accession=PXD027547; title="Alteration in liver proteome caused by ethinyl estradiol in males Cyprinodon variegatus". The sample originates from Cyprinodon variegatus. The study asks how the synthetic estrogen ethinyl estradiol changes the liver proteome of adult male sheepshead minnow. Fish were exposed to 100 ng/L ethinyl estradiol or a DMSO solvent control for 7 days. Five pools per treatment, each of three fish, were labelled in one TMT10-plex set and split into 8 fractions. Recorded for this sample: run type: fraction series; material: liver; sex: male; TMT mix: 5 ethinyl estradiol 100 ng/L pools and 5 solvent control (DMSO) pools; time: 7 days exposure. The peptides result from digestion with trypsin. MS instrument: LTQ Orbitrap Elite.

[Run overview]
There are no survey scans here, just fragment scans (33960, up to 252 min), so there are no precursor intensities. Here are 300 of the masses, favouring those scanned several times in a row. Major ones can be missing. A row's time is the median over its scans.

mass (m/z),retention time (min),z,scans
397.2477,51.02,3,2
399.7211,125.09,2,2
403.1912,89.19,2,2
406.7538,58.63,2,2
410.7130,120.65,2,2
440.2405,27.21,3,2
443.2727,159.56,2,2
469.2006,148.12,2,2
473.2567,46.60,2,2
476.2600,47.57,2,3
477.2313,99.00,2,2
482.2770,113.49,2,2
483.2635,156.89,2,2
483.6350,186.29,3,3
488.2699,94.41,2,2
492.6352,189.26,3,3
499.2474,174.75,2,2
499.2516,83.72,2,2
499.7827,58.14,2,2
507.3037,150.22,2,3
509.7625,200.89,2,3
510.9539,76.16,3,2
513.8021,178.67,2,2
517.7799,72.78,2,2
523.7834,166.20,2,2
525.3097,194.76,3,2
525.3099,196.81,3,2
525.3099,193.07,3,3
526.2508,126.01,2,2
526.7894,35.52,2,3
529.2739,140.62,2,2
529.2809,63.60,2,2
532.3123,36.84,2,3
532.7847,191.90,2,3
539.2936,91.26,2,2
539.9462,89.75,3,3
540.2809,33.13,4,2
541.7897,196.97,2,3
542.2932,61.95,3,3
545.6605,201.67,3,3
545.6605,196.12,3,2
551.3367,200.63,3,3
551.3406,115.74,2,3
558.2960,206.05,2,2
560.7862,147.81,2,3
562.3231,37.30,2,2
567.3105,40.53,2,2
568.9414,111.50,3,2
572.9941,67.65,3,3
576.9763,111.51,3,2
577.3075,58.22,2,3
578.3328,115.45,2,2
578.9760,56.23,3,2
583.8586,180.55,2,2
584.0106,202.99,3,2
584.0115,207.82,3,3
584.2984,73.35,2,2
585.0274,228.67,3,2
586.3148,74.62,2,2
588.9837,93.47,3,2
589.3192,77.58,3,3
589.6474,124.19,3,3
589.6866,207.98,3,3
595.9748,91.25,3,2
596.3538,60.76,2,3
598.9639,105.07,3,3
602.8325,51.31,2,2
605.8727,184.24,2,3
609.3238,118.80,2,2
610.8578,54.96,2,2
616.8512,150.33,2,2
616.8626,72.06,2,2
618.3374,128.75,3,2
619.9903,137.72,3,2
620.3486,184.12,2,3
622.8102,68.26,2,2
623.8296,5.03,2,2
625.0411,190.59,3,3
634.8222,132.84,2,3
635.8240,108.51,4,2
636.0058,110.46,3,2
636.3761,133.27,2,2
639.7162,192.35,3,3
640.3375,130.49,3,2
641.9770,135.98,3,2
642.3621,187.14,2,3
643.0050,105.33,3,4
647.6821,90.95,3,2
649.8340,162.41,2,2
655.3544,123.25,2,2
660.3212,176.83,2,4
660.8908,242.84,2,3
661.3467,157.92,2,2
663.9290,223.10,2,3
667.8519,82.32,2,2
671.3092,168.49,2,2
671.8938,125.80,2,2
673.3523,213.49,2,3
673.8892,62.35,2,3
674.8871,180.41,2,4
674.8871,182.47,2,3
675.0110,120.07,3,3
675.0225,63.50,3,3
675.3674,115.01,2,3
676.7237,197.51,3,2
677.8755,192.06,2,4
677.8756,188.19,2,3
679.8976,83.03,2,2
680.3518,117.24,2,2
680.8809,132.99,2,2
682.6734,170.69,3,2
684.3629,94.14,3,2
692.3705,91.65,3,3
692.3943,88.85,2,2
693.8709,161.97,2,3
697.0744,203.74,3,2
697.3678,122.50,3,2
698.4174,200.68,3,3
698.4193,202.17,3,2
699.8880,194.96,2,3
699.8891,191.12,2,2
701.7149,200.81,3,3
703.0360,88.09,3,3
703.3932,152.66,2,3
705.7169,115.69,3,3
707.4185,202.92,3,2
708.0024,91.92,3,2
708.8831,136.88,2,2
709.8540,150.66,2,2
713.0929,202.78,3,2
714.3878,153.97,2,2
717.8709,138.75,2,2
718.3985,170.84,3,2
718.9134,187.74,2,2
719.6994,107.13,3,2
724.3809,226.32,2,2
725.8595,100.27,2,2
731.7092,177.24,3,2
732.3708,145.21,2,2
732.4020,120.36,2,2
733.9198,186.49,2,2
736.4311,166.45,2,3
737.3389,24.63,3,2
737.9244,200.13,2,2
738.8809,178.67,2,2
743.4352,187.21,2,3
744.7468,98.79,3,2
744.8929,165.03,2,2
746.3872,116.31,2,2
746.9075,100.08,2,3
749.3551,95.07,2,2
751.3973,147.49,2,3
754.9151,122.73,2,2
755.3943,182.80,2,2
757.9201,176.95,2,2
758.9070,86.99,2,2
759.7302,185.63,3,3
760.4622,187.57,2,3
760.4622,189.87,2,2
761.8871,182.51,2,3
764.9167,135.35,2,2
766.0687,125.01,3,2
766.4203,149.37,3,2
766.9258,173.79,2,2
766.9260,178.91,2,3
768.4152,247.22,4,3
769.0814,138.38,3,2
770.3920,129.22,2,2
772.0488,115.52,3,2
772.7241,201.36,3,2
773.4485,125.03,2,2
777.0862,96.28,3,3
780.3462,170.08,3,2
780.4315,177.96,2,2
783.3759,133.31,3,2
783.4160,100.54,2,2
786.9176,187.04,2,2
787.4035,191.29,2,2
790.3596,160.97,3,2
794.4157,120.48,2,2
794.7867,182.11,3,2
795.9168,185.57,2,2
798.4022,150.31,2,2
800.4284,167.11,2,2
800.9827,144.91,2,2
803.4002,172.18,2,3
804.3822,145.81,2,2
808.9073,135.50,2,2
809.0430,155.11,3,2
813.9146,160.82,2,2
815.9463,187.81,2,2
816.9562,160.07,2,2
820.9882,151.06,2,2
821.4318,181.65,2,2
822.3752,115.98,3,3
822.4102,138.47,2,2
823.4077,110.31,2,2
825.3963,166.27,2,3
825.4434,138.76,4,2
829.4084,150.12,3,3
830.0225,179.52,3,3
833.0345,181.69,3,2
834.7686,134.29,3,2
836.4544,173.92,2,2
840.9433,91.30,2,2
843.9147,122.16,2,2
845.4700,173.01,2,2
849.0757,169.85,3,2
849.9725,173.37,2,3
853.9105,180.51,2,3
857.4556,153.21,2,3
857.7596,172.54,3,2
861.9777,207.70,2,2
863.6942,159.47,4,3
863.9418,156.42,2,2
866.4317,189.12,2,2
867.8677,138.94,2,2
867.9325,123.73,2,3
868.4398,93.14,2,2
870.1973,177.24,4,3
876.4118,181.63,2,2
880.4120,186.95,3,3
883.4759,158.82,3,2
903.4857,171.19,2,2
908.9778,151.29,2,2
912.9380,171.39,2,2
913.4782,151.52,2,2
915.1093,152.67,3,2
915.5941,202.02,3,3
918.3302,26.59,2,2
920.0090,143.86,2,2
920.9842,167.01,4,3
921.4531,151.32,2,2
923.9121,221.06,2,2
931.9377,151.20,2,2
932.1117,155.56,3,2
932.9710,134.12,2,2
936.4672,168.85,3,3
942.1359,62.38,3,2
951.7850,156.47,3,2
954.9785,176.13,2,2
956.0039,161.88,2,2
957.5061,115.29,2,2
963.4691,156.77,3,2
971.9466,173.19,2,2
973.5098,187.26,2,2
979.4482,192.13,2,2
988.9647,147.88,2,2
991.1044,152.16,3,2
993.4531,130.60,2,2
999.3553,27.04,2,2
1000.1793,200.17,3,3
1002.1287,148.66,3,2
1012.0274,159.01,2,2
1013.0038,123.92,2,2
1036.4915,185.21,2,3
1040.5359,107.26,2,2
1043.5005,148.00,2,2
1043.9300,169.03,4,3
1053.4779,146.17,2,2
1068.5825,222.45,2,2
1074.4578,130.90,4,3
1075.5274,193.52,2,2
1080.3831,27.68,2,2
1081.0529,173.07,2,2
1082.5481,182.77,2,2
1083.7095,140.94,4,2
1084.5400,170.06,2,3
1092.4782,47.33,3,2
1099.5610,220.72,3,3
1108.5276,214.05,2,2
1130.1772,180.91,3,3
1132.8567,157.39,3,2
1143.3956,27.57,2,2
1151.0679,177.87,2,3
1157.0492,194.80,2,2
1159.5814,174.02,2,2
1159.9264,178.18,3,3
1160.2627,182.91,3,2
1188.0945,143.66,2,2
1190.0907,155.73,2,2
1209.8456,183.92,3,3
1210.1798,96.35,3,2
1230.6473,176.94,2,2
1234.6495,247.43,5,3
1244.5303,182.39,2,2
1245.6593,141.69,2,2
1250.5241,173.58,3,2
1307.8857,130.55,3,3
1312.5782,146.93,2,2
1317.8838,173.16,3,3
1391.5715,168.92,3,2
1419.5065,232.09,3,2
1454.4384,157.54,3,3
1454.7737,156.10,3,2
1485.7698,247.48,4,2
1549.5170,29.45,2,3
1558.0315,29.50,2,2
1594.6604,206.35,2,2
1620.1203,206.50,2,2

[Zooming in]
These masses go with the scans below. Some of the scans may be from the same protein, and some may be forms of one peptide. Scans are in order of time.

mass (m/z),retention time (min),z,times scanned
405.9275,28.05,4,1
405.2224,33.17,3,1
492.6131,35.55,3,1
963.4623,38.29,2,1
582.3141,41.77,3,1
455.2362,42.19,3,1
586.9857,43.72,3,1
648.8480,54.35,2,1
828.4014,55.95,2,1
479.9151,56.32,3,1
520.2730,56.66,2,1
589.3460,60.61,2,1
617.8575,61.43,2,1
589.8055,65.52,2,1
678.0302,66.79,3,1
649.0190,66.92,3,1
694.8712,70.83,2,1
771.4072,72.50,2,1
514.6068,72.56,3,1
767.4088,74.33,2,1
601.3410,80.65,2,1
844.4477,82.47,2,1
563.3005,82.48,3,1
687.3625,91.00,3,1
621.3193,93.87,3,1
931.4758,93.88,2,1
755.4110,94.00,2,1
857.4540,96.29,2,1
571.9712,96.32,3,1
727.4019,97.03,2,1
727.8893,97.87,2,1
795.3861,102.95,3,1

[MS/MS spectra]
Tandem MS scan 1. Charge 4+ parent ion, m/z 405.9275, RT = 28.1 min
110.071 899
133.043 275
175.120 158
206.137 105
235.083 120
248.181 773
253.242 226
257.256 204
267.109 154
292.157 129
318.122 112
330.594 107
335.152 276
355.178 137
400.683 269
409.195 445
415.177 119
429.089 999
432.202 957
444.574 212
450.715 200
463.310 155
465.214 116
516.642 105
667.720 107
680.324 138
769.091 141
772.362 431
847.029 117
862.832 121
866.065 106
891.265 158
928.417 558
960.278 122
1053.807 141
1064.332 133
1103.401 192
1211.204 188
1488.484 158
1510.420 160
Likeliest peptide: (tmt)-HESC(cam)GQC(cam)TPC(cam)R [99%]
Protein: NADH dehydrogenase [ubiquinone] flavoprotein 1, mitochondrial (NDUFV1, A0A3Q2DAU1)
Peak assignments: imm. H 110.071, imm. C(cam) 133.043, y1 175.120, b3++ 292.157, y2-NH3 318.122, y2 335.152, b5++ 400.683, y3-NH3 415.177, y3 432.202, b6 928.417

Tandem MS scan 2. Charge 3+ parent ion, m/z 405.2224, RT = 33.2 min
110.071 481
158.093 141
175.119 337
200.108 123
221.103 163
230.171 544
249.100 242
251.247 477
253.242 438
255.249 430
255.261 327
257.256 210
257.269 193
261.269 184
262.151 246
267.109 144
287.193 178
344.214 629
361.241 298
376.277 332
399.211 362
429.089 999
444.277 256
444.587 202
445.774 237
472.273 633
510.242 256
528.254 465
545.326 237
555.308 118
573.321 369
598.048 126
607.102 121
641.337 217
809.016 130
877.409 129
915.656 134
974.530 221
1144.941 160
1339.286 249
Likeliest peptide: unassigned

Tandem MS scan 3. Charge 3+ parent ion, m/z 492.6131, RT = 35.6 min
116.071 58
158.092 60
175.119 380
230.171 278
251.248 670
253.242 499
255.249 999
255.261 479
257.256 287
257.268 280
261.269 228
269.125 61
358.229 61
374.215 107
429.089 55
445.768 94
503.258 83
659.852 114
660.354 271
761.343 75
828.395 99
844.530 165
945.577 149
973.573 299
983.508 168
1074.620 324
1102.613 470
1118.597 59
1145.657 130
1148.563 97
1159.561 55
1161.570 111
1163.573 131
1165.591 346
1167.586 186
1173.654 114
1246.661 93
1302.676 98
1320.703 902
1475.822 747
Likeliest peptide: (tmt)-QK(tmt)EEEAQR [99%]
Protein: Eukaryotic translation initiation factor 3 subunit A (EIF3A, A0A3Q2CF84)
Peak assignments: y1-NH3 158.092, y1 175.119, tag ion 230.171, b1 358.229, y3 374.215, y4 503.258, y6 761.343, b3 844.530, a4 945.577, b4 973.573, a5 1074.620, b5 1102.613, y7 1118.597, a6 1145.657, b6 1173.654, p 1475.822

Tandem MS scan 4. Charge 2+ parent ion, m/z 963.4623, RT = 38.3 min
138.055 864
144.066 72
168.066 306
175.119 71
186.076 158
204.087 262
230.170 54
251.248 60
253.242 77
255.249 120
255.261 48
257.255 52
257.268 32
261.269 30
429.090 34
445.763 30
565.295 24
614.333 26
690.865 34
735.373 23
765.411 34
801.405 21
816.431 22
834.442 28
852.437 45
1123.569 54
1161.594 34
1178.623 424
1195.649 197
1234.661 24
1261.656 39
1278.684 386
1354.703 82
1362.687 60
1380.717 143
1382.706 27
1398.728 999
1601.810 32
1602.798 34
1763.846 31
Likeliest peptide: (tmt)-N(HexNAc2Hex2)STVTTSTR [90%]
Protein: Mammalian ependymin-related protein 1 (A0A3Q2CS84)
Peak assignments: HexNAc fragment 138.055, HexNAc fragment 144.066, HexNAc-2H2O 168.066, y1 175.119, HexNAc-H2O 186.076, HexNAc 204.087, tag ion 230.170, y5 565.295, b4-NH3 614.333, y7 765.411, Y2++ 801.405, b6-NH3 816.431, y8-H2O 834.442, y8 852.437, Y0 1195.649, Y1 1398.728, Y2 1601.810, Y3 1763.846

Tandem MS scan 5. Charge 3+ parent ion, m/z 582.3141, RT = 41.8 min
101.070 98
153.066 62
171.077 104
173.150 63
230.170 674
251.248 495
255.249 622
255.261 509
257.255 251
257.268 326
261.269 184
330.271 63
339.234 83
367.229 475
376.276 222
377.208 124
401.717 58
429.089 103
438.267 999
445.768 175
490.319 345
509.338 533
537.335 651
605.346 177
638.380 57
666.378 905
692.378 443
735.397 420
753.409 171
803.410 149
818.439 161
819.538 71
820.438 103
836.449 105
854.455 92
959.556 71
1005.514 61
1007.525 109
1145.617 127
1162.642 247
Likeliest peptide: (tmt)-HAVESTAQSDNK(tmt) [99%]
Protein: H(+)-transporting two-sector ATPase (A0A3Q2EC50)
Peak assignments: imm. Q 101.070, tag ion 230.170, a1 339.234, b1 367.229, y1 376.276, b5++ 377.208, y5-H2O++ 401.717, b2 438.267, y2 490.319, a3 509.338, b3 537.335, y3 605.346, a4 638.380, b4 666.378, y4 692.378, b5-H2O 735.397, b5 753.409, y5-NH3 803.410, y5 820.438, b6-H2O 836.449, b6 854.455

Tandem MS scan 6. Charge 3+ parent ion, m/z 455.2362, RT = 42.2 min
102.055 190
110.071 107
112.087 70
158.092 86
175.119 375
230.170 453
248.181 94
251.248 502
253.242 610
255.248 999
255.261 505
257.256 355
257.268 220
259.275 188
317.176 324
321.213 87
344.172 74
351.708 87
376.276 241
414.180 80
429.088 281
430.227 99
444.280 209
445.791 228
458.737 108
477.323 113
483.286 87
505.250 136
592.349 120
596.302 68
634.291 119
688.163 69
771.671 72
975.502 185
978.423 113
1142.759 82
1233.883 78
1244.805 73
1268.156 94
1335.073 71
Likeliest peptide: (tmt)-RGGTEEGSWR [90%]
Protein: Eukaryotic translation initiation factor 3 subunit A (EIF3A, A0A3Q2CF84)
Peak assignments: imm. E 102.055, imm. R-NH3 112.087, y1-NH3 158.092, y1 175.119, tag ion 230.170, y2-NH3 344.172, b6++ 430.227, b7++ 458.737, b3-NH3 483.286, y4 505.250, y5 634.291, y9 978.423

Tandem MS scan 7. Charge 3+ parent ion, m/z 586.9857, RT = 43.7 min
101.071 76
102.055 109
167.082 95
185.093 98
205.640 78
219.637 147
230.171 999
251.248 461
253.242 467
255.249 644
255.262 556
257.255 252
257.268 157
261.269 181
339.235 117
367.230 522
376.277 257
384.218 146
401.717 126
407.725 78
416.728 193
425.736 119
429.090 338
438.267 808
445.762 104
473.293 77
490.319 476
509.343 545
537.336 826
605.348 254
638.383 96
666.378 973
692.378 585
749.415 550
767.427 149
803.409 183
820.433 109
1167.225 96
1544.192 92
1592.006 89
Likeliest peptide: (tmt)-HAVETTAQSDNK(tmt) [99%]
Protein: a variant or close relative of H(+)-transporting two-sector ATPase (A0A3Q2EC50)
Peak assignments: imm. Q 101.071, imm. E 102.055, b2++ 219.637, tag ion 230.171, a1 339.235, b1 367.230, y1 376.277, b5++ 384.218, y5-H2O++ 401.717, b6-H2O++ 425.736, b2 438.267, y2-NH3 473.293, y2 490.319, a3 509.343, b3 537.336, y3 605.348, a4 638.383, b4 666.378, y4 692.378, b5-H2O 749.415, b5 767.427, y5-NH3 803.409, y5 820.433

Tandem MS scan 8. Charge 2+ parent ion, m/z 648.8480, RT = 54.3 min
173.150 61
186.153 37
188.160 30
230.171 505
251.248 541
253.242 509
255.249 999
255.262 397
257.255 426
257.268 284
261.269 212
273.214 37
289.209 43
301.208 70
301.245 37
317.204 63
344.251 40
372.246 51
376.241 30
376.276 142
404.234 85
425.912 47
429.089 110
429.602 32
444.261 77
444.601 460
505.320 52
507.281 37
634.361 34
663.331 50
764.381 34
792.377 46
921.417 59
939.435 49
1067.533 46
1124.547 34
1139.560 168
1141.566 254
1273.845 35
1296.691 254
Likeliest peptide: (tmt)-SSMQEEK(tmt) [70%]
Protein: ATP-binding cassette, sub-family D (ALD), member 1 (A0A3Q2DM09), if the peptide is right
Peak assignments: tag ion 230.171, a1 289.209, b1 317.204, a2 376.241, y1 376.276, b2 404.234, y2 505.320, a3 507.281, y3 634.361, b4 663.331, a5 764.381, b5 792.377, b6 921.417, p 1296.691

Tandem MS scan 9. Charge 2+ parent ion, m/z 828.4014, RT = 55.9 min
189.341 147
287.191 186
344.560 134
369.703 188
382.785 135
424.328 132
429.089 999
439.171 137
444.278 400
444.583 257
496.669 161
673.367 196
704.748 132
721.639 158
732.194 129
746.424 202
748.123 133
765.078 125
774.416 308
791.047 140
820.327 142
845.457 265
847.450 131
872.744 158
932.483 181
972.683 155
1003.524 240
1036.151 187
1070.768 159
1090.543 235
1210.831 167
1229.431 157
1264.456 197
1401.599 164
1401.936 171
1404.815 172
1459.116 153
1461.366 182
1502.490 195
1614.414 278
Likeliest peptide: (tmt)-GPSTTTASASASNSTS [90%]
Protein: Glycogen synthase kinase-3 beta (A0A3Q2FVV1)
Peak assignments: b1 287.191, b5 673.367, a6 746.424, b6 774.416, b7 845.457, b8 932.483, b9 1003.524, b10 1090.543

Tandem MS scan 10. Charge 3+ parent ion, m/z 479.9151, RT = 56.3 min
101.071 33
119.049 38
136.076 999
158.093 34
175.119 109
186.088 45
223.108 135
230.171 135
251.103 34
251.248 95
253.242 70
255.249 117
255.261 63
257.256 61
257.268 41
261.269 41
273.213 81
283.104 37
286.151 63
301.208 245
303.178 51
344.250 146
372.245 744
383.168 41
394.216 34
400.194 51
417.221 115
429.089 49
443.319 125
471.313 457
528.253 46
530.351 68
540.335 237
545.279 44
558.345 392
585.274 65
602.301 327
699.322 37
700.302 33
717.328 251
Likeliest peptide: (tmt)-AAVSYDGQNQR [99%]
Protein: Mammalian ependymin-related protein 1 (A0A3Q2CS84)
Peak assignments: imm. Q 101.071, imm. Y 136.076, y1-NH3 158.093, y1 175.119, internal GQ 186.088, internal SY-CO 223.108, tag ion 230.171, internal SY 251.103, a1 273.213, y2-NH3 286.151, b1 301.208, y2 303.178, a2 344.250, b2 372.245, y3-NH3 400.194, y3 417.221, a3 443.319, b3 471.313, y4-NH3 528.253, a4 530.351, b4-H2O 540.335, y4 545.279, b4 558.345, y5-NH3 585.274, y5 602.301, y6-H2O 699.322, y6-NH3 700.302, y6 717.328

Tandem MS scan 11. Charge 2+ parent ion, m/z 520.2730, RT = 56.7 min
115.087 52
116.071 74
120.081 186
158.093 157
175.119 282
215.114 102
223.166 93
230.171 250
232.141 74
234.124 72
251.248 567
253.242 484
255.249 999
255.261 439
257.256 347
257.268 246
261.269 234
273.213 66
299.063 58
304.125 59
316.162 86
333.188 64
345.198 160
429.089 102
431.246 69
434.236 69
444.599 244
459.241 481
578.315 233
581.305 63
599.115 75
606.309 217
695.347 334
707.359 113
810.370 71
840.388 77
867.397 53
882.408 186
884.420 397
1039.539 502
Likeliest peptide: (tmt)-DNFTTGR [99%]
Protein: Ubiquinol-cytochrome c reductase core protein 2a (A0A3Q2G269)
Peak assignments: imm. F 120.081, y1-NH3 158.093, y1 175.119, y2-NH3 215.114, tag ion 230.171, y2 232.141, y3-NH3 316.162, y3 333.188, b1 345.198, a2 431.246, y4 434.236, b2 459.241, a3 578.315, y5 581.305, b3 606.309, y6 695.347, b4 707.359, p 1039.539

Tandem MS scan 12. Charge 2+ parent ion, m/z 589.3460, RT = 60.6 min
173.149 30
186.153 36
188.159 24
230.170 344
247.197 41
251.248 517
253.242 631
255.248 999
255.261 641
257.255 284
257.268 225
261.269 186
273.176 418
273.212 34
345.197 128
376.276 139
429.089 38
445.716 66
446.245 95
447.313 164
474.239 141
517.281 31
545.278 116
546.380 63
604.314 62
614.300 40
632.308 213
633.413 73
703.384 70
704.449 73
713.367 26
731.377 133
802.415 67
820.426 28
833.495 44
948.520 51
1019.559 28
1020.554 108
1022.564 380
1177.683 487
Likeliest peptide: (tmt)-DEASVAK(tmt) [99%]
Protein: Farnesyl pyrophosphate synthase (A0A3Q2DIQ9)
Peak assignments: tag ion 230.170, b1 345.197, y1 376.276, a2 446.245, y2 447.313, b2 474.239, a3 517.281, b3 545.278, y3 546.380, a4 604.314, b4-H2O 614.300, b4 632.308, y4 633.413, a5 703.384, y5 704.449, b5-H2O 713.367, b5 731.377, b6 802.415, y6 833.495, p 1177.683

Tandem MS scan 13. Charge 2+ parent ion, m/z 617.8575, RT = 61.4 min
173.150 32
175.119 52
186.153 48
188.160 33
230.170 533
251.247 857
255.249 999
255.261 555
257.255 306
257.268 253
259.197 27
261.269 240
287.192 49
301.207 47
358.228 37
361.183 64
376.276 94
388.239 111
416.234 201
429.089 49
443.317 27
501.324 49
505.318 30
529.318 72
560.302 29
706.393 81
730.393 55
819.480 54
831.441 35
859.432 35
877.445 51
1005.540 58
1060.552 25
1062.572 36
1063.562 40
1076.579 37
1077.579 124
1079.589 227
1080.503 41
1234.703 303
Likeliest peptide: (tmt)-GELSNEK(tmt) [60%]
Protein: Fructose-bisphosphate aldolase (A0A3Q2CGC9), if the peptide is right
Peak assignments: tag ion 230.170, a1 259.197, b1 287.192, y1 376.276, a2 388.239, b2 416.234, a3 501.324, y2 505.318, b3 529.318, y4 706.393, b5 730.393, y5 819.480, a6 831.441, b6 859.432, p 1234.703

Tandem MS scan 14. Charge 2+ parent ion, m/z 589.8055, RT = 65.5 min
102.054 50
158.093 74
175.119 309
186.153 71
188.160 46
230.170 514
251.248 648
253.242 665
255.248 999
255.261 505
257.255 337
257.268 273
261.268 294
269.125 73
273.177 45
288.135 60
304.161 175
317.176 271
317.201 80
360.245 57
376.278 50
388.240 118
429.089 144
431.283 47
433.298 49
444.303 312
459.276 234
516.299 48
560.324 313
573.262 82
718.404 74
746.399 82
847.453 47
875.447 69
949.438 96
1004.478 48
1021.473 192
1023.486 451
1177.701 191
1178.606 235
Likeliest peptide: (tmt)-SAATWEER [99%]
Protein: Spectrin beta, non-erythrocytic 1 (A0A3Q2FLU7)
Peak assignments: imm. E 102.054, y1-NH3 158.093, y1 175.119, tag ion 230.170, y2 304.161, b1 317.201, a2 360.245, b2 388.240, a3 431.283, b3 459.276, b4 560.324, a5 718.404, b5 746.399, a6 847.453, b6 875.447, p 1178.606

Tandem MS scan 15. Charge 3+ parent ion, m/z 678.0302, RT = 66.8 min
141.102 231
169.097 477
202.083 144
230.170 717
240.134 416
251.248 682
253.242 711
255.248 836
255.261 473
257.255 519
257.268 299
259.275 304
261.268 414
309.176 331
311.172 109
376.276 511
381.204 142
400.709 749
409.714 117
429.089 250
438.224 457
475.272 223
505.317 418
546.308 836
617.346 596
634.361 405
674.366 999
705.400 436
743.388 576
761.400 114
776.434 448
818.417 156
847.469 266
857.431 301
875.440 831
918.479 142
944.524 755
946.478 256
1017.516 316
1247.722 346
Likeliest peptide: (tmt)-SSAAAGSGGAAAPAAAEEK(tmt) [99%]
Protein: Large ribosomal subunit protein P2 (A0A3Q2FYG6)
Peak assignments: internal AP-CO 141.102, internal AP 169.097, internal GSG 202.083, tag ion 230.170, internal AAP 240.134, internal AAAP 311.172, y1 376.276, b3 475.272, y2 505.317, b4 546.308, b5 617.346, y3 634.361, b6 674.366, y4 705.400, b7-H2O 743.388, b7 761.400, y5 776.434, b8 818.417, y6 847.469, b9-H2O 857.431, b9 875.440, a10 918.479, y7 944.524, b10 946.478, b11 1017.516

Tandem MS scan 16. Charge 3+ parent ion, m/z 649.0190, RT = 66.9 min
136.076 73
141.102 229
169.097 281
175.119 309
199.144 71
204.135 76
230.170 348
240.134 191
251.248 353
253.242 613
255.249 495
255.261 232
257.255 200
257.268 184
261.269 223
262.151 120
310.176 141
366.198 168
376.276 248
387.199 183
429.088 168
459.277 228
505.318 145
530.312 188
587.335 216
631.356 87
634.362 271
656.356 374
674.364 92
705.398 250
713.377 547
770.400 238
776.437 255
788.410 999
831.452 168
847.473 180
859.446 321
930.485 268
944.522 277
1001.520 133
Against scan 15, this peptide measures about 87.03 Da lighter. Shared peaks include scan 15's y1, y2, y3, y4, y5, y6 and y7. Shifted by that mass: scan 15's b4 to 459.277 (b3 here), b5 to 530.312 (b4 here), b6 to 587.335 (b5 here), b7 to 674.364 (b6 here), b9 to 788.410 (b8 here).
Likeliest peptide: (tmt)-SAAAGSGGAAAPAAAEEK(tmt) [99%]
Protein: Large ribosomal subunit protein P2 (A0A3Q2FYG6)
Peak assignments: internal AP-CO 141.102, internal AP 169.097, tag ion 230.170, internal AAP 240.134, y1 376.276, b3 459.277, y2 505.318, b4 530.312, b5 587.335, y3 634.362, b6-H2O 656.356, b6 674.364, y4 705.398, b7-H2O 713.377, b8-H2O 770.400, y5 776.437, b8 788.410, a9 831.452, y6 847.473, b9 859.446, b10 930.485, y7 944.522, b11 1001.520

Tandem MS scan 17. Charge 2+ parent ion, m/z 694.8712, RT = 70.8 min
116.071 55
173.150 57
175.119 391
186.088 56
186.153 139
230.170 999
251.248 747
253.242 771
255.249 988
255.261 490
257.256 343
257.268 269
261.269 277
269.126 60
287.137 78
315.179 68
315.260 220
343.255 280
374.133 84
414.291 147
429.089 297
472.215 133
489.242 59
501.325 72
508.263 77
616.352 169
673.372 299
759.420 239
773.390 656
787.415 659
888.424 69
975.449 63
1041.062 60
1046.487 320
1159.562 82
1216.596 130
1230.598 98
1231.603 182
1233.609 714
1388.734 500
Likeliest peptide: (tmt)-LASDGNINAER [99%]
Protein: Spectrin beta, non-erythrocytic 1 (A0A3Q2FLU7)
Peak assignments: y1 175.119, tag ion 230.170, y2-NH3 287.137, a1 315.260, b1 343.255, internal SDGN 374.133, b2 414.291, y4-NH3 472.215, y4 489.242, b3 501.325, b4 616.352, b5 673.372, a6 759.420, y7 773.390, b6 787.415, y8 888.424, y9 975.449, y10 1046.487, p 1388.734

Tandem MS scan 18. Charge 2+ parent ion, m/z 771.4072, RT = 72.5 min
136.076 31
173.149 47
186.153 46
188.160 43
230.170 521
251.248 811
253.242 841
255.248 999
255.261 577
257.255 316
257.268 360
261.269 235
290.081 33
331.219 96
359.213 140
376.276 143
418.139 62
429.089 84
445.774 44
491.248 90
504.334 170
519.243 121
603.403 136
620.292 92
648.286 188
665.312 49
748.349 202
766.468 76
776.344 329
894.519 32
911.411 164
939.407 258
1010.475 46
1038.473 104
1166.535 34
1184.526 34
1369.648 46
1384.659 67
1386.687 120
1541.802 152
Likeliest peptide: (tmt)-EC(cam)EQYVQK(tmt) [99%]
Protein: cAMP-dependent protein kinase type I-alpha regulatory subunit (A0A3Q2EGF4)
Peak assignments: imm. Y 136.076, tag ion 230.170, a1 331.219, b1 359.213, y1 376.276, internal C(cam)EQ 418.139, a2 491.248, y2 504.334, b2 519.243, y3 603.403, a3 620.292, b3 648.286, a4 748.349, y4 766.468, b4 776.344, y5 894.519, a5 911.411, b5 939.407, a6 1010.475, b6 1038.473, b7 1166.535, p 1541.802

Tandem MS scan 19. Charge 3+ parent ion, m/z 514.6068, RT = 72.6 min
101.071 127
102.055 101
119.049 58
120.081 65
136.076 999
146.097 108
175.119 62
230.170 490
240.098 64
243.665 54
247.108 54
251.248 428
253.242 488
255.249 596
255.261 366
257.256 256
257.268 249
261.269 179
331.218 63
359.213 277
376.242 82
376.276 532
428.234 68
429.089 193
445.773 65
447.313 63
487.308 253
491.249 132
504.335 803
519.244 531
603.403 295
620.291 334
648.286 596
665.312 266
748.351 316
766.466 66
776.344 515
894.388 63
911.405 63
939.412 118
The same neutral mass as scan 18, at another charge and at about the same time. Recurring here: scan 18's b2, b3, b4, b5, y1, y2, y3 and y4.
Likeliest peptide: (tmt)-EC(cam)EQYVQK(tmt) [99%]
Protein: cAMP-dependent protein kinase type I-alpha regulatory subunit (A0A3Q2EGF4)
Peak assignments: imm. Q 101.071, imm. E 102.055, imm. Y 136.076, tag ion 230.170, a1 331.218, b1 359.213, y1 376.276, y2-NH3 487.308, a2 491.249, y2 504.335, b2 519.244, y3 603.403, a3 620.291, b3 648.286, a4 748.351, y4 766.466, b4 776.344, b5 939.412

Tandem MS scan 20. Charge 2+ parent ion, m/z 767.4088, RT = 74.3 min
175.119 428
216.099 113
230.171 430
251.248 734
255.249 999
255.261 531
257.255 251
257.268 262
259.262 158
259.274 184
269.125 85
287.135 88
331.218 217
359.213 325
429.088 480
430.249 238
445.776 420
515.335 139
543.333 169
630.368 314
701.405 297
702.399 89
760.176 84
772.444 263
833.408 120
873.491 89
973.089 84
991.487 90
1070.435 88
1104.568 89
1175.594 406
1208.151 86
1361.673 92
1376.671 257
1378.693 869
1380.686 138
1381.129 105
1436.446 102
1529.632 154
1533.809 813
Likeliest peptide: (tmt)-EALSAATSQAAER [99%]
Protein: Vacuolar protein sorting 13 homolog C (A0A3Q2C888)
Peak assignments: y1 175.119, tag ion 230.171, y2-NH3 287.135, a1 331.218, b1 359.213, b2 430.249, a3 515.335, b3 543.333, b4 630.368, b5 701.405, b6 772.444, y8 833.408, b7 873.491, y10 991.487, y11 1104.568, y12 1175.594, p 1533.809

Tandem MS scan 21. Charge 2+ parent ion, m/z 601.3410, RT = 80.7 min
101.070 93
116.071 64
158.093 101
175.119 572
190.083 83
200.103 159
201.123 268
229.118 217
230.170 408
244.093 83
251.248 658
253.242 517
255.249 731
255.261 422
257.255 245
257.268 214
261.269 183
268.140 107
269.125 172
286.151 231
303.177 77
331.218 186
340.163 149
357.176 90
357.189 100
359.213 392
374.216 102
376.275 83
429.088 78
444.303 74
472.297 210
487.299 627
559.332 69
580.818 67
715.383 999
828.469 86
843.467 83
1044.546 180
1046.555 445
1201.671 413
Likeliest peptide: (tmt)-ELQDIAQR [99%]
Protein: Fructose-bisphosphate aldolase (A0A3Q2CGC9)
Peak assignments: imm. Q 101.070, y1-NH3 158.093, y1 175.119, tag ion 230.170, y2-NH3 286.151, y2 303.177, a1 331.218, internal LQD 357.176, y3-NH3 357.189, b1 359.213, y3 374.216, a2 444.303, b2 472.297, y4 487.299, b4 715.383, b5 828.469, y7 843.467, p 1201.671

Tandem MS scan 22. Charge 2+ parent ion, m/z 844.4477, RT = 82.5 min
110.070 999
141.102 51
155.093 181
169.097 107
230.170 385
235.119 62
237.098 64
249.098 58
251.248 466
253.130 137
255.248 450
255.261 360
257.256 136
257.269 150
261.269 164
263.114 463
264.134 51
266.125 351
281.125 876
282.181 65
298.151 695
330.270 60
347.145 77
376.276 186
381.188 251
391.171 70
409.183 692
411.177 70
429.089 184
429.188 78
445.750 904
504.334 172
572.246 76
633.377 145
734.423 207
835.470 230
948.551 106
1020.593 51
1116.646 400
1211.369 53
Likeliest peptide: (ac)-THQYPALTTEQK(tmt) [99%]
Protein: Fructose-bisphosphate aldolase (A0A3Q2CGC9)
Peak assignments: imm. H 110.070, internal PA-CO 141.102, internal PA 169.097, tag ion 230.170, a2 253.130, b2-H2O 263.114, internal HQ 266.125, b2 281.125, internal PAL 282.181, y1 376.276, a3 381.188, b3-H2O 391.171, b3 409.183, internal HQY 429.188, y2 504.334, b4 572.246, y3 633.377, y4 734.423, y5 835.470, y6 948.551, y8 1116.646

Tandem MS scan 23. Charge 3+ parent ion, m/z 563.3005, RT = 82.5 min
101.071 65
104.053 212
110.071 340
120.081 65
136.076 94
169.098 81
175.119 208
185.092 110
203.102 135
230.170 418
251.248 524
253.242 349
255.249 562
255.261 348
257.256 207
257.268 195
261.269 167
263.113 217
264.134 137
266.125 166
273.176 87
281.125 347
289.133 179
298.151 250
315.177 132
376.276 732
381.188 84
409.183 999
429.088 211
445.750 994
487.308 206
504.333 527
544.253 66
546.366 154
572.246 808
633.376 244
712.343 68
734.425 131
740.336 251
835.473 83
The same neutral mass as scan 22, in a different charge state and at about the same time. The peaks in common include that scan's b2, b3, b4, y1, y2, y3, y4 and y5.
Likeliest peptide: (ac)-THQYPALTTEQK(tmt) [99%]
Protein: Fructose-bisphosphate aldolase (A0A3Q2CGC9)
Peak assignments: imm. Q 101.071, imm. H 110.071, imm. Y 136.076, internal PA 169.098, internal TT-H2O 185.092, internal TT 203.102, tag ion 230.170, b2-H2O 263.113, internal HQ 266.125, b2 281.125, y1 376.276, a3 381.188, b3 409.183, y2-NH3 487.308, y2 504.333, a4 544.253, b4 572.246, y3 633.376, a6 712.343, y4 734.425, b6 740.336, y5 835.473

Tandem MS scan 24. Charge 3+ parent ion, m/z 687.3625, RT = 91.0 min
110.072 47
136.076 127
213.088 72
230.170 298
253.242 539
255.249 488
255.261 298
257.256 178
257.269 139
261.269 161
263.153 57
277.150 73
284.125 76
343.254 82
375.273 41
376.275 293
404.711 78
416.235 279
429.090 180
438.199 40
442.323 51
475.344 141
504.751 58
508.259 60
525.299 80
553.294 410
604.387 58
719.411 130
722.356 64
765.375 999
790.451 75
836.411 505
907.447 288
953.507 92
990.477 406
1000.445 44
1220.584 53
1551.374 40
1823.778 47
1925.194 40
Likeliest peptide: (tmt)-ADHPDAATVYADEVK(tmt) [99%]
Protein: Ethanolamine-phosphate phospho-lyase (A0A3Q2GM32)
Peak assignments: imm. H 110.072, imm. Y 136.076, internal PD 213.088, tag ion 230.170, b3++ 277.150, internal PDA 284.125, y1 376.275, b2 416.235, y2 475.344, b8++ 504.751, a3 525.299, b3 553.294, y3 604.387, y4 719.411, b5 765.375, y5 790.451, b6 836.411, b7 907.447, y6 953.507, b8-H2O 990.477

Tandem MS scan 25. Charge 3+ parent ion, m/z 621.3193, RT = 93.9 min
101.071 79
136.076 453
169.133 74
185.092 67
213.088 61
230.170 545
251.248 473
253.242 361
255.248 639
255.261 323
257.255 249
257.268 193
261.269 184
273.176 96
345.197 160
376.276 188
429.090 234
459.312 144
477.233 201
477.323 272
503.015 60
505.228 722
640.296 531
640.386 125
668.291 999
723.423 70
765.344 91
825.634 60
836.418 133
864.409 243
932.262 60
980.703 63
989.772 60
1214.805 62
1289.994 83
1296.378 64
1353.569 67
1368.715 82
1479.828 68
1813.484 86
Likeliest peptide: (tmt)-DC(cam)YPVQETYTK(tmt) [99%]
Protein: Mammalian ependymin-related protein 1 (A0A3Q2CS84)
Peak assignments: imm. Q 101.071, imm. Y 136.076, tag ion 230.170, b1 345.197, y1 376.276, y2-H2O 459.312, a2 477.233, y2 477.323, b2 505.228, a3 640.296, y3 640.386, b3 668.291, y4-H2O 723.423, b4 765.344, a5 836.418, b5 864.409

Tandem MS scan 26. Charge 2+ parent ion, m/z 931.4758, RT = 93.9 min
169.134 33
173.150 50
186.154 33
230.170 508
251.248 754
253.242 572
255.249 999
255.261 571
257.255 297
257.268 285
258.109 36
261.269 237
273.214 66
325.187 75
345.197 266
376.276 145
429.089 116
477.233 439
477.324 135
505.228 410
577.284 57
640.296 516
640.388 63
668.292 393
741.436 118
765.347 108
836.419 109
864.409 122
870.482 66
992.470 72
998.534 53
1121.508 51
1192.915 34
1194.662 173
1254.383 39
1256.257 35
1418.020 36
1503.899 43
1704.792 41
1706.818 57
Same neutral mass as scan 25, at another charge and at about the same time. The peaks in common include that scan's b1, b2, b3, b4, b5, y1, y2 and y3.
Likeliest peptide: (tmt)-DC(cam)YPVQETYTK(tmt) [99%]
Protein: Mammalian ependymin-related protein 1 (A0A3Q2CS84)
Peak assignments: tag ion 230.170, internal PVQ 325.187, b1 345.197, y1 376.276, a2 477.233, y2 477.324, b2 505.228, a3 640.296, y3 640.388, b3 668.292, y4 741.436, b4 765.347, a5 836.419, b5 864.409, y5 870.482, b6 992.470, y6 998.534, b7 1121.508, y8 1194.662

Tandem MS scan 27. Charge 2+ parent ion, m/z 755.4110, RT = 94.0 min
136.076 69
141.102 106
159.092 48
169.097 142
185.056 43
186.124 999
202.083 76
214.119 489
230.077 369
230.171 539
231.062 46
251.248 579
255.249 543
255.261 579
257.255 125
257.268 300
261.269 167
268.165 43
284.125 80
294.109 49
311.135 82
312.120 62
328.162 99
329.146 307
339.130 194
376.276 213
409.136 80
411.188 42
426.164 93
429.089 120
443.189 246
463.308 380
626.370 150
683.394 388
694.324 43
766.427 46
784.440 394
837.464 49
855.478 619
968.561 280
Likeliest peptide: NVNDVIATGYSK(tmt) [99%]
Protein: Large ribosomal subunit protein P2 (A0A3Q2FYG6)
Peak assignments: imm. Y 136.076, a2 186.124, internal ND-CO 202.083, b2 214.119, internal ND 230.077, tag ion 230.171, b3-NH3 311.135, b3 328.162, internal VND 329.146, y1 376.276, b4-NH3 426.164, b4 443.189, y2 463.308, y3 626.370, y4 683.394, y5-H2O 766.427, y5 784.440, y6-H2O 837.464, y6 855.478, y7 968.561

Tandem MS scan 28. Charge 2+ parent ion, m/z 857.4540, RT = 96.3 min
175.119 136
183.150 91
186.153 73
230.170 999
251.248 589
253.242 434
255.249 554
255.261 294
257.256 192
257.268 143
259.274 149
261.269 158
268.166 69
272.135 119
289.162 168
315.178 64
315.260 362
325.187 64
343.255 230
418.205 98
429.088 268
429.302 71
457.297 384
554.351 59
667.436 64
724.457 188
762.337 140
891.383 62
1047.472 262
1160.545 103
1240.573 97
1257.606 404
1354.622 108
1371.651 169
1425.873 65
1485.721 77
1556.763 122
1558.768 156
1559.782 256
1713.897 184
Likeliest peptide: (tmt)-LNPIGVENTEENR [99%]
Protein: Fructose-bisphosphate aldolase (A0A3Q2CGC9)
Peak assignments: y1 175.119, tag ion 230.170, internal PIG 268.166, y2-NH3 272.135, y2 289.162, a1 315.260, internal NPI 325.187, b1 343.255, y3 418.205, a2 429.302, b2 457.297, b3 554.351, b4 667.436, b5 724.457, y6 762.337, y7 891.383, y9 1047.472, y10 1160.545, y11-NH3 1240.573, y11 1257.606, y12-NH3 1354.622, y12 1371.651, p 1713.897

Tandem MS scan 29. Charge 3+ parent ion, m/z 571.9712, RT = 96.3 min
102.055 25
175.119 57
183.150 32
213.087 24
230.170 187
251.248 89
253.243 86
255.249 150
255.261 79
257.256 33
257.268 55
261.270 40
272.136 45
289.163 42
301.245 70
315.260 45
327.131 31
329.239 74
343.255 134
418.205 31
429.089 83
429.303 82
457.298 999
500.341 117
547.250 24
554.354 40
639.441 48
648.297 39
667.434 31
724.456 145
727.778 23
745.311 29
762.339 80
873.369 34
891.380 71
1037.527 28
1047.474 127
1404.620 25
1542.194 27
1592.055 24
The same neutral mass as scan 28, in a different charge state and at about the same time. Recurring here: that scan's b4, b5, y1, y2, y3, y6, y7 and y9.
Likeliest peptide: (tmt)-LNPIGVENTEENR [99%]
Protein: Fructose-bisphosphate aldolase (A0A3Q2CGC9)
Peak assignments: imm. E 102.055, y1 175.119, tag ion 230.170, y2-NH3 272.136, y2 289.163, a1 315.260, b1 343.255, y3 418.205, a2 429.303, b2 457.298, y4 547.250, b3 554.354, a4 639.441, y5 648.297, b4 667.434, b5 724.456, y6-NH3 745.311, y6 762.339, y7-H2O 873.369, y7 891.380, y9 1047.474

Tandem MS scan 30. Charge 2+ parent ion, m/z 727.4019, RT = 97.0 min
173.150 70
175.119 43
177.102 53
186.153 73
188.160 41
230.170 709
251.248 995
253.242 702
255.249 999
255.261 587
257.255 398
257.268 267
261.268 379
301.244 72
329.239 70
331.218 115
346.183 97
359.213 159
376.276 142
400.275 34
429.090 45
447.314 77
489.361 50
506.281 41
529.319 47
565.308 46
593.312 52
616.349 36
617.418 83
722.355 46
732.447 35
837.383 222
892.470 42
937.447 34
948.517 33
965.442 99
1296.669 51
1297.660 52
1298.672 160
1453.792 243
Likeliest peptide: (tmt)-EFSEDQLK(tmt) [90%]
Protein: Transgelin (A0A3Q2E978)
Peak assignments: tag ion 230.170, a1 331.218, b1 359.213, y1 376.276, y2 489.361, b2 506.281, b3 593.312, y3 617.418, b4 722.355, y4 732.447, b5 837.383, a6 937.447, y6 948.517, b6 965.442, p 1453.792

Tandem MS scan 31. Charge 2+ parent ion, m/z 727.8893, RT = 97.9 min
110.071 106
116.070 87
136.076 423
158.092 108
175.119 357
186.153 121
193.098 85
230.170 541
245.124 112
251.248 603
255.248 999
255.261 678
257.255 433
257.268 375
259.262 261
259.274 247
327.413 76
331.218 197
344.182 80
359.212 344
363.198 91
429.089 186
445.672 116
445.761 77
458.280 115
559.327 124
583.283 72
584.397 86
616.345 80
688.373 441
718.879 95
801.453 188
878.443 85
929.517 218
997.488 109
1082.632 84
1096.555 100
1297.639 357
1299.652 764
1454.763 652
Likeliest peptide: (tmt)-EVTELAGYTSR [99%]
Protein: ATP-binding cassette, sub-family D (ALD), member 1 (A0A3Q2DM09)
Peak assignments: imm. Y 136.076, y1-NH3 158.092, y1 175.119, tag ion 230.170, y2-NH3 245.124, a1 331.218, internal TEL 344.182, b1 359.212, y3 363.198, b2 458.280, b3 559.327, y5 583.283, b4 688.373, p-H2O++ 718.879, b5 801.453, y8-H2O 878.443, b7 929.517, y9 997.488, y10 1096.555, p 1454.763

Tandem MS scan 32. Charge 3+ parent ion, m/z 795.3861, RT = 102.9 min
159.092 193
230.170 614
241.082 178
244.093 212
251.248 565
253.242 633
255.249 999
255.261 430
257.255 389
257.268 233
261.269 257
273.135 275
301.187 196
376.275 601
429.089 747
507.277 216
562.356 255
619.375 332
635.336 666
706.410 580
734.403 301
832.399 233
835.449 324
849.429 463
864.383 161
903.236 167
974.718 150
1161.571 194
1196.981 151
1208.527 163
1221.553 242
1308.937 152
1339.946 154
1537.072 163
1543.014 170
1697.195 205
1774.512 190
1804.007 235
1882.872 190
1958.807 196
Likeliest peptide: (tmt)-YNQVDQEDAQEESGWK(tmt) [99%]
Protein: Transmembrane 9 superfamily member (A0A3Q2E013)
Peak assignments: imm. W 159.092, tag ion 230.170, y1 376.275, b2 507.277, y2 562.356, y3 619.375, b3 635.336, y4 706.410, b4 734.403, b5-NH3 832.399, y5 835.449, b5 849.429, b8 1221.553

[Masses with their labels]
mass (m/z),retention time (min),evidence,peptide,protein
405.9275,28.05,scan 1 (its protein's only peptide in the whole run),(tmt)-HESC(cam)GQC(cam)TPC(cam)R,NDUFV1 (rests on one peptide)
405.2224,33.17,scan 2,unknown,-
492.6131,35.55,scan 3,(tmt)-QK(tmt)EEEAQR,EIF3A
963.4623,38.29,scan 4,(tmt)-N(HexNAc2Hex2)STVTTSTR,Mammalian ependymin-related protein 1 (A0A3Q2CS84)
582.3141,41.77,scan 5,(tmt)-HAVESTAQSDNK(tmt),H(+)-transporting two-sector ATPase (A0A3Q2EC50)
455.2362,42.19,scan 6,(tmt)-RGGTEEGSWR,EIF3A
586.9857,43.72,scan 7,(tmt)-HAVETTAQSDNK(tmt),a variant or close relative of H(+)-transporting two-sector ATPase (A0A3Q2EC50)
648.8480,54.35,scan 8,(tmt)-SSMQEEK(tmt) (uncertain),"ATP-binding cassette, sub-family D (ALD), member 1 (A0A3Q2DM09), if the peptide is right"
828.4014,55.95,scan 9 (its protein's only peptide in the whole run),(tmt)-GPSTTTASASASNSTS,Glycogen synthase kinase-3 beta (A0A3Q2FVV1) (rests on one peptide)
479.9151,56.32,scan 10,(tmt)-AAVSYDGQNQR,Mammalian ependymin-related protein 1 (A0A3Q2CS84)
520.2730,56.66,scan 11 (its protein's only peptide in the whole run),(tmt)-DNFTTGR,Ubiquinol-cytochrome c reductase core protein 2a (A0A3Q2G269) (rests on one peptide)
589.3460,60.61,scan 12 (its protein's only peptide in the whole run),(tmt)-DEASVAK(tmt),Farnesyl pyrophosphate synthase (A0A3Q2DIQ9) (rests on one peptide)
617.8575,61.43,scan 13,(tmt)-GELSNEK(tmt) (uncertain),"Fructose-bisphosphate aldolase (A0A3Q2CGC9), if the peptide is right"
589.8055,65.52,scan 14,(tmt)-SAATWEER,"Spectrin beta, non-erythrocytic 1 (A0A3Q2FLU7)"
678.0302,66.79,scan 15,(tmt)-SSAAAGSGGAAAPAAAEEK(tmt),Large ribosomal subunit protein P2 (A0A3Q2FYG6)
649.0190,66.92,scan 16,(tmt)-SAAAGSGGAAAPAAAEEK(tmt),Large ribosomal subunit protein P2 (A0A3Q2FYG6)
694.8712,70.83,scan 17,(tmt)-LASDGNINAER,"Spectrin beta, non-erythrocytic 1 (A0A3Q2FLU7)"
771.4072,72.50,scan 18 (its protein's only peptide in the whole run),(tmt)-EC(cam)EQYVQK(tmt),cAMP-dependent protein kinase type I-alpha regulatory subunit (A0A3Q2EGF4) (rests on one peptide)
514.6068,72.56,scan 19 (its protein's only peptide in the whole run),(tmt)-EC(cam)EQYVQK(tmt),cAMP-dependent protein kinase type I-alpha regulatory subunit (A0A3Q2EGF4) (rests on one peptide)
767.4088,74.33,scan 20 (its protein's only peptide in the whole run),(tmt)-EALSAATSQAAER,Vacuolar protein sorting 13 homolog C (A0A3Q2C888) (rests on one peptide)
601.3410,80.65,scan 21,(tmt)-ELQDIAQR,Fructose-bisphosphate aldolase (A0A3Q2CGC9)
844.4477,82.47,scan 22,(ac)-THQYPALTTEQK(tmt),Fructose-bisphosphate aldolase (A0A3Q2CGC9)
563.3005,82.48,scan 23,(ac)-THQYPALTTEQK(tmt),Fructose-bisphosphate aldolase (A0A3Q2CGC9)
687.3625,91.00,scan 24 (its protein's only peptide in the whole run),(tmt)-ADHPDAATVYADEVK(tmt),Ethanolamine-phosphate phospho-lyase (A0A3Q2GM32) (rests on one peptide)
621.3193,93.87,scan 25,(tmt)-DC(cam)YPVQETYTK(tmt),Mammalian ependymin-related protein 1 (A0A3Q2CS84)
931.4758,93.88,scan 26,(tmt)-DC(cam)YPVQETYTK(tmt),Mammalian ependymin-related protein 1 (A0A3Q2CS84)
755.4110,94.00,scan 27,NVNDVIATGYSK(tmt),Large ribosomal subunit protein P2 (A0A3Q2FYG6)
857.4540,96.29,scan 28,(tmt)-LNPIGVENTEENR,Fructose-bisphosphate aldolase (A0A3Q2CGC9)
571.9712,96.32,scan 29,(tmt)-LNPIGVENTEENR,Fructose-bisphosphate aldolase (A0A3Q2CGC9)
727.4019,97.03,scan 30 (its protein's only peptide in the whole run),(tmt)-EFSEDQLK(tmt),Transgelin (A0A3Q2E978) (rests on one peptide)
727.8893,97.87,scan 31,(tmt)-EVTELAGYTSR,"ATP-binding cassette, sub-family D (ALD), member 1 (A0A3Q2DM09)"
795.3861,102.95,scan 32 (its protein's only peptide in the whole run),(tmt)-YNQVDQEDAQEESGWK(tmt),Transmembrane 9 superfamily member (A0A3Q2E013) (rests on one peptide)

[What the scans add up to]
- Scans 3 and 6: 2 peptides of Eukaryotic translation initiation factor 3 subunit A (EIF3A, A0A3Q2CF84). These scans cover residues 805-812 and 1102-1111 of its 1201 residues.
- Scans 4, 10, 25 and 26: 3 peptides of Mammalian ependymin-related protein 1 (A0A3Q2CS84). These scans cover residues 54-64 and 160-179 of its 212 residues.
- Scans 5 and 7: 2 peptides of H(+)-transporting two-sector ATPase (A0A3Q2EC50) or of its close relatives.
- Scans 14 and 17: 2 peptides of Spectrin beta, non-erythrocytic 1 (A0A3Q2FLU7). These scans cover residues 1113-1123 and 1940-1947 of its 1991 residues.
- Scans 15, 16 and 27: 3 peptides of Large ribosomal subunit protein P2 (A0A3Q2FYG6). These scans cover residues 50-61 and 75-93 of its 114 residues.
- Scans 21, 22, 23, 28 and 29: 3 peptides of Fructose-bisphosphate aldolase (A0A3Q2CGC9). These scans cover residues 2-13, 15-22 and 44-56 of its 363 residues. Scan 13 may belong here too.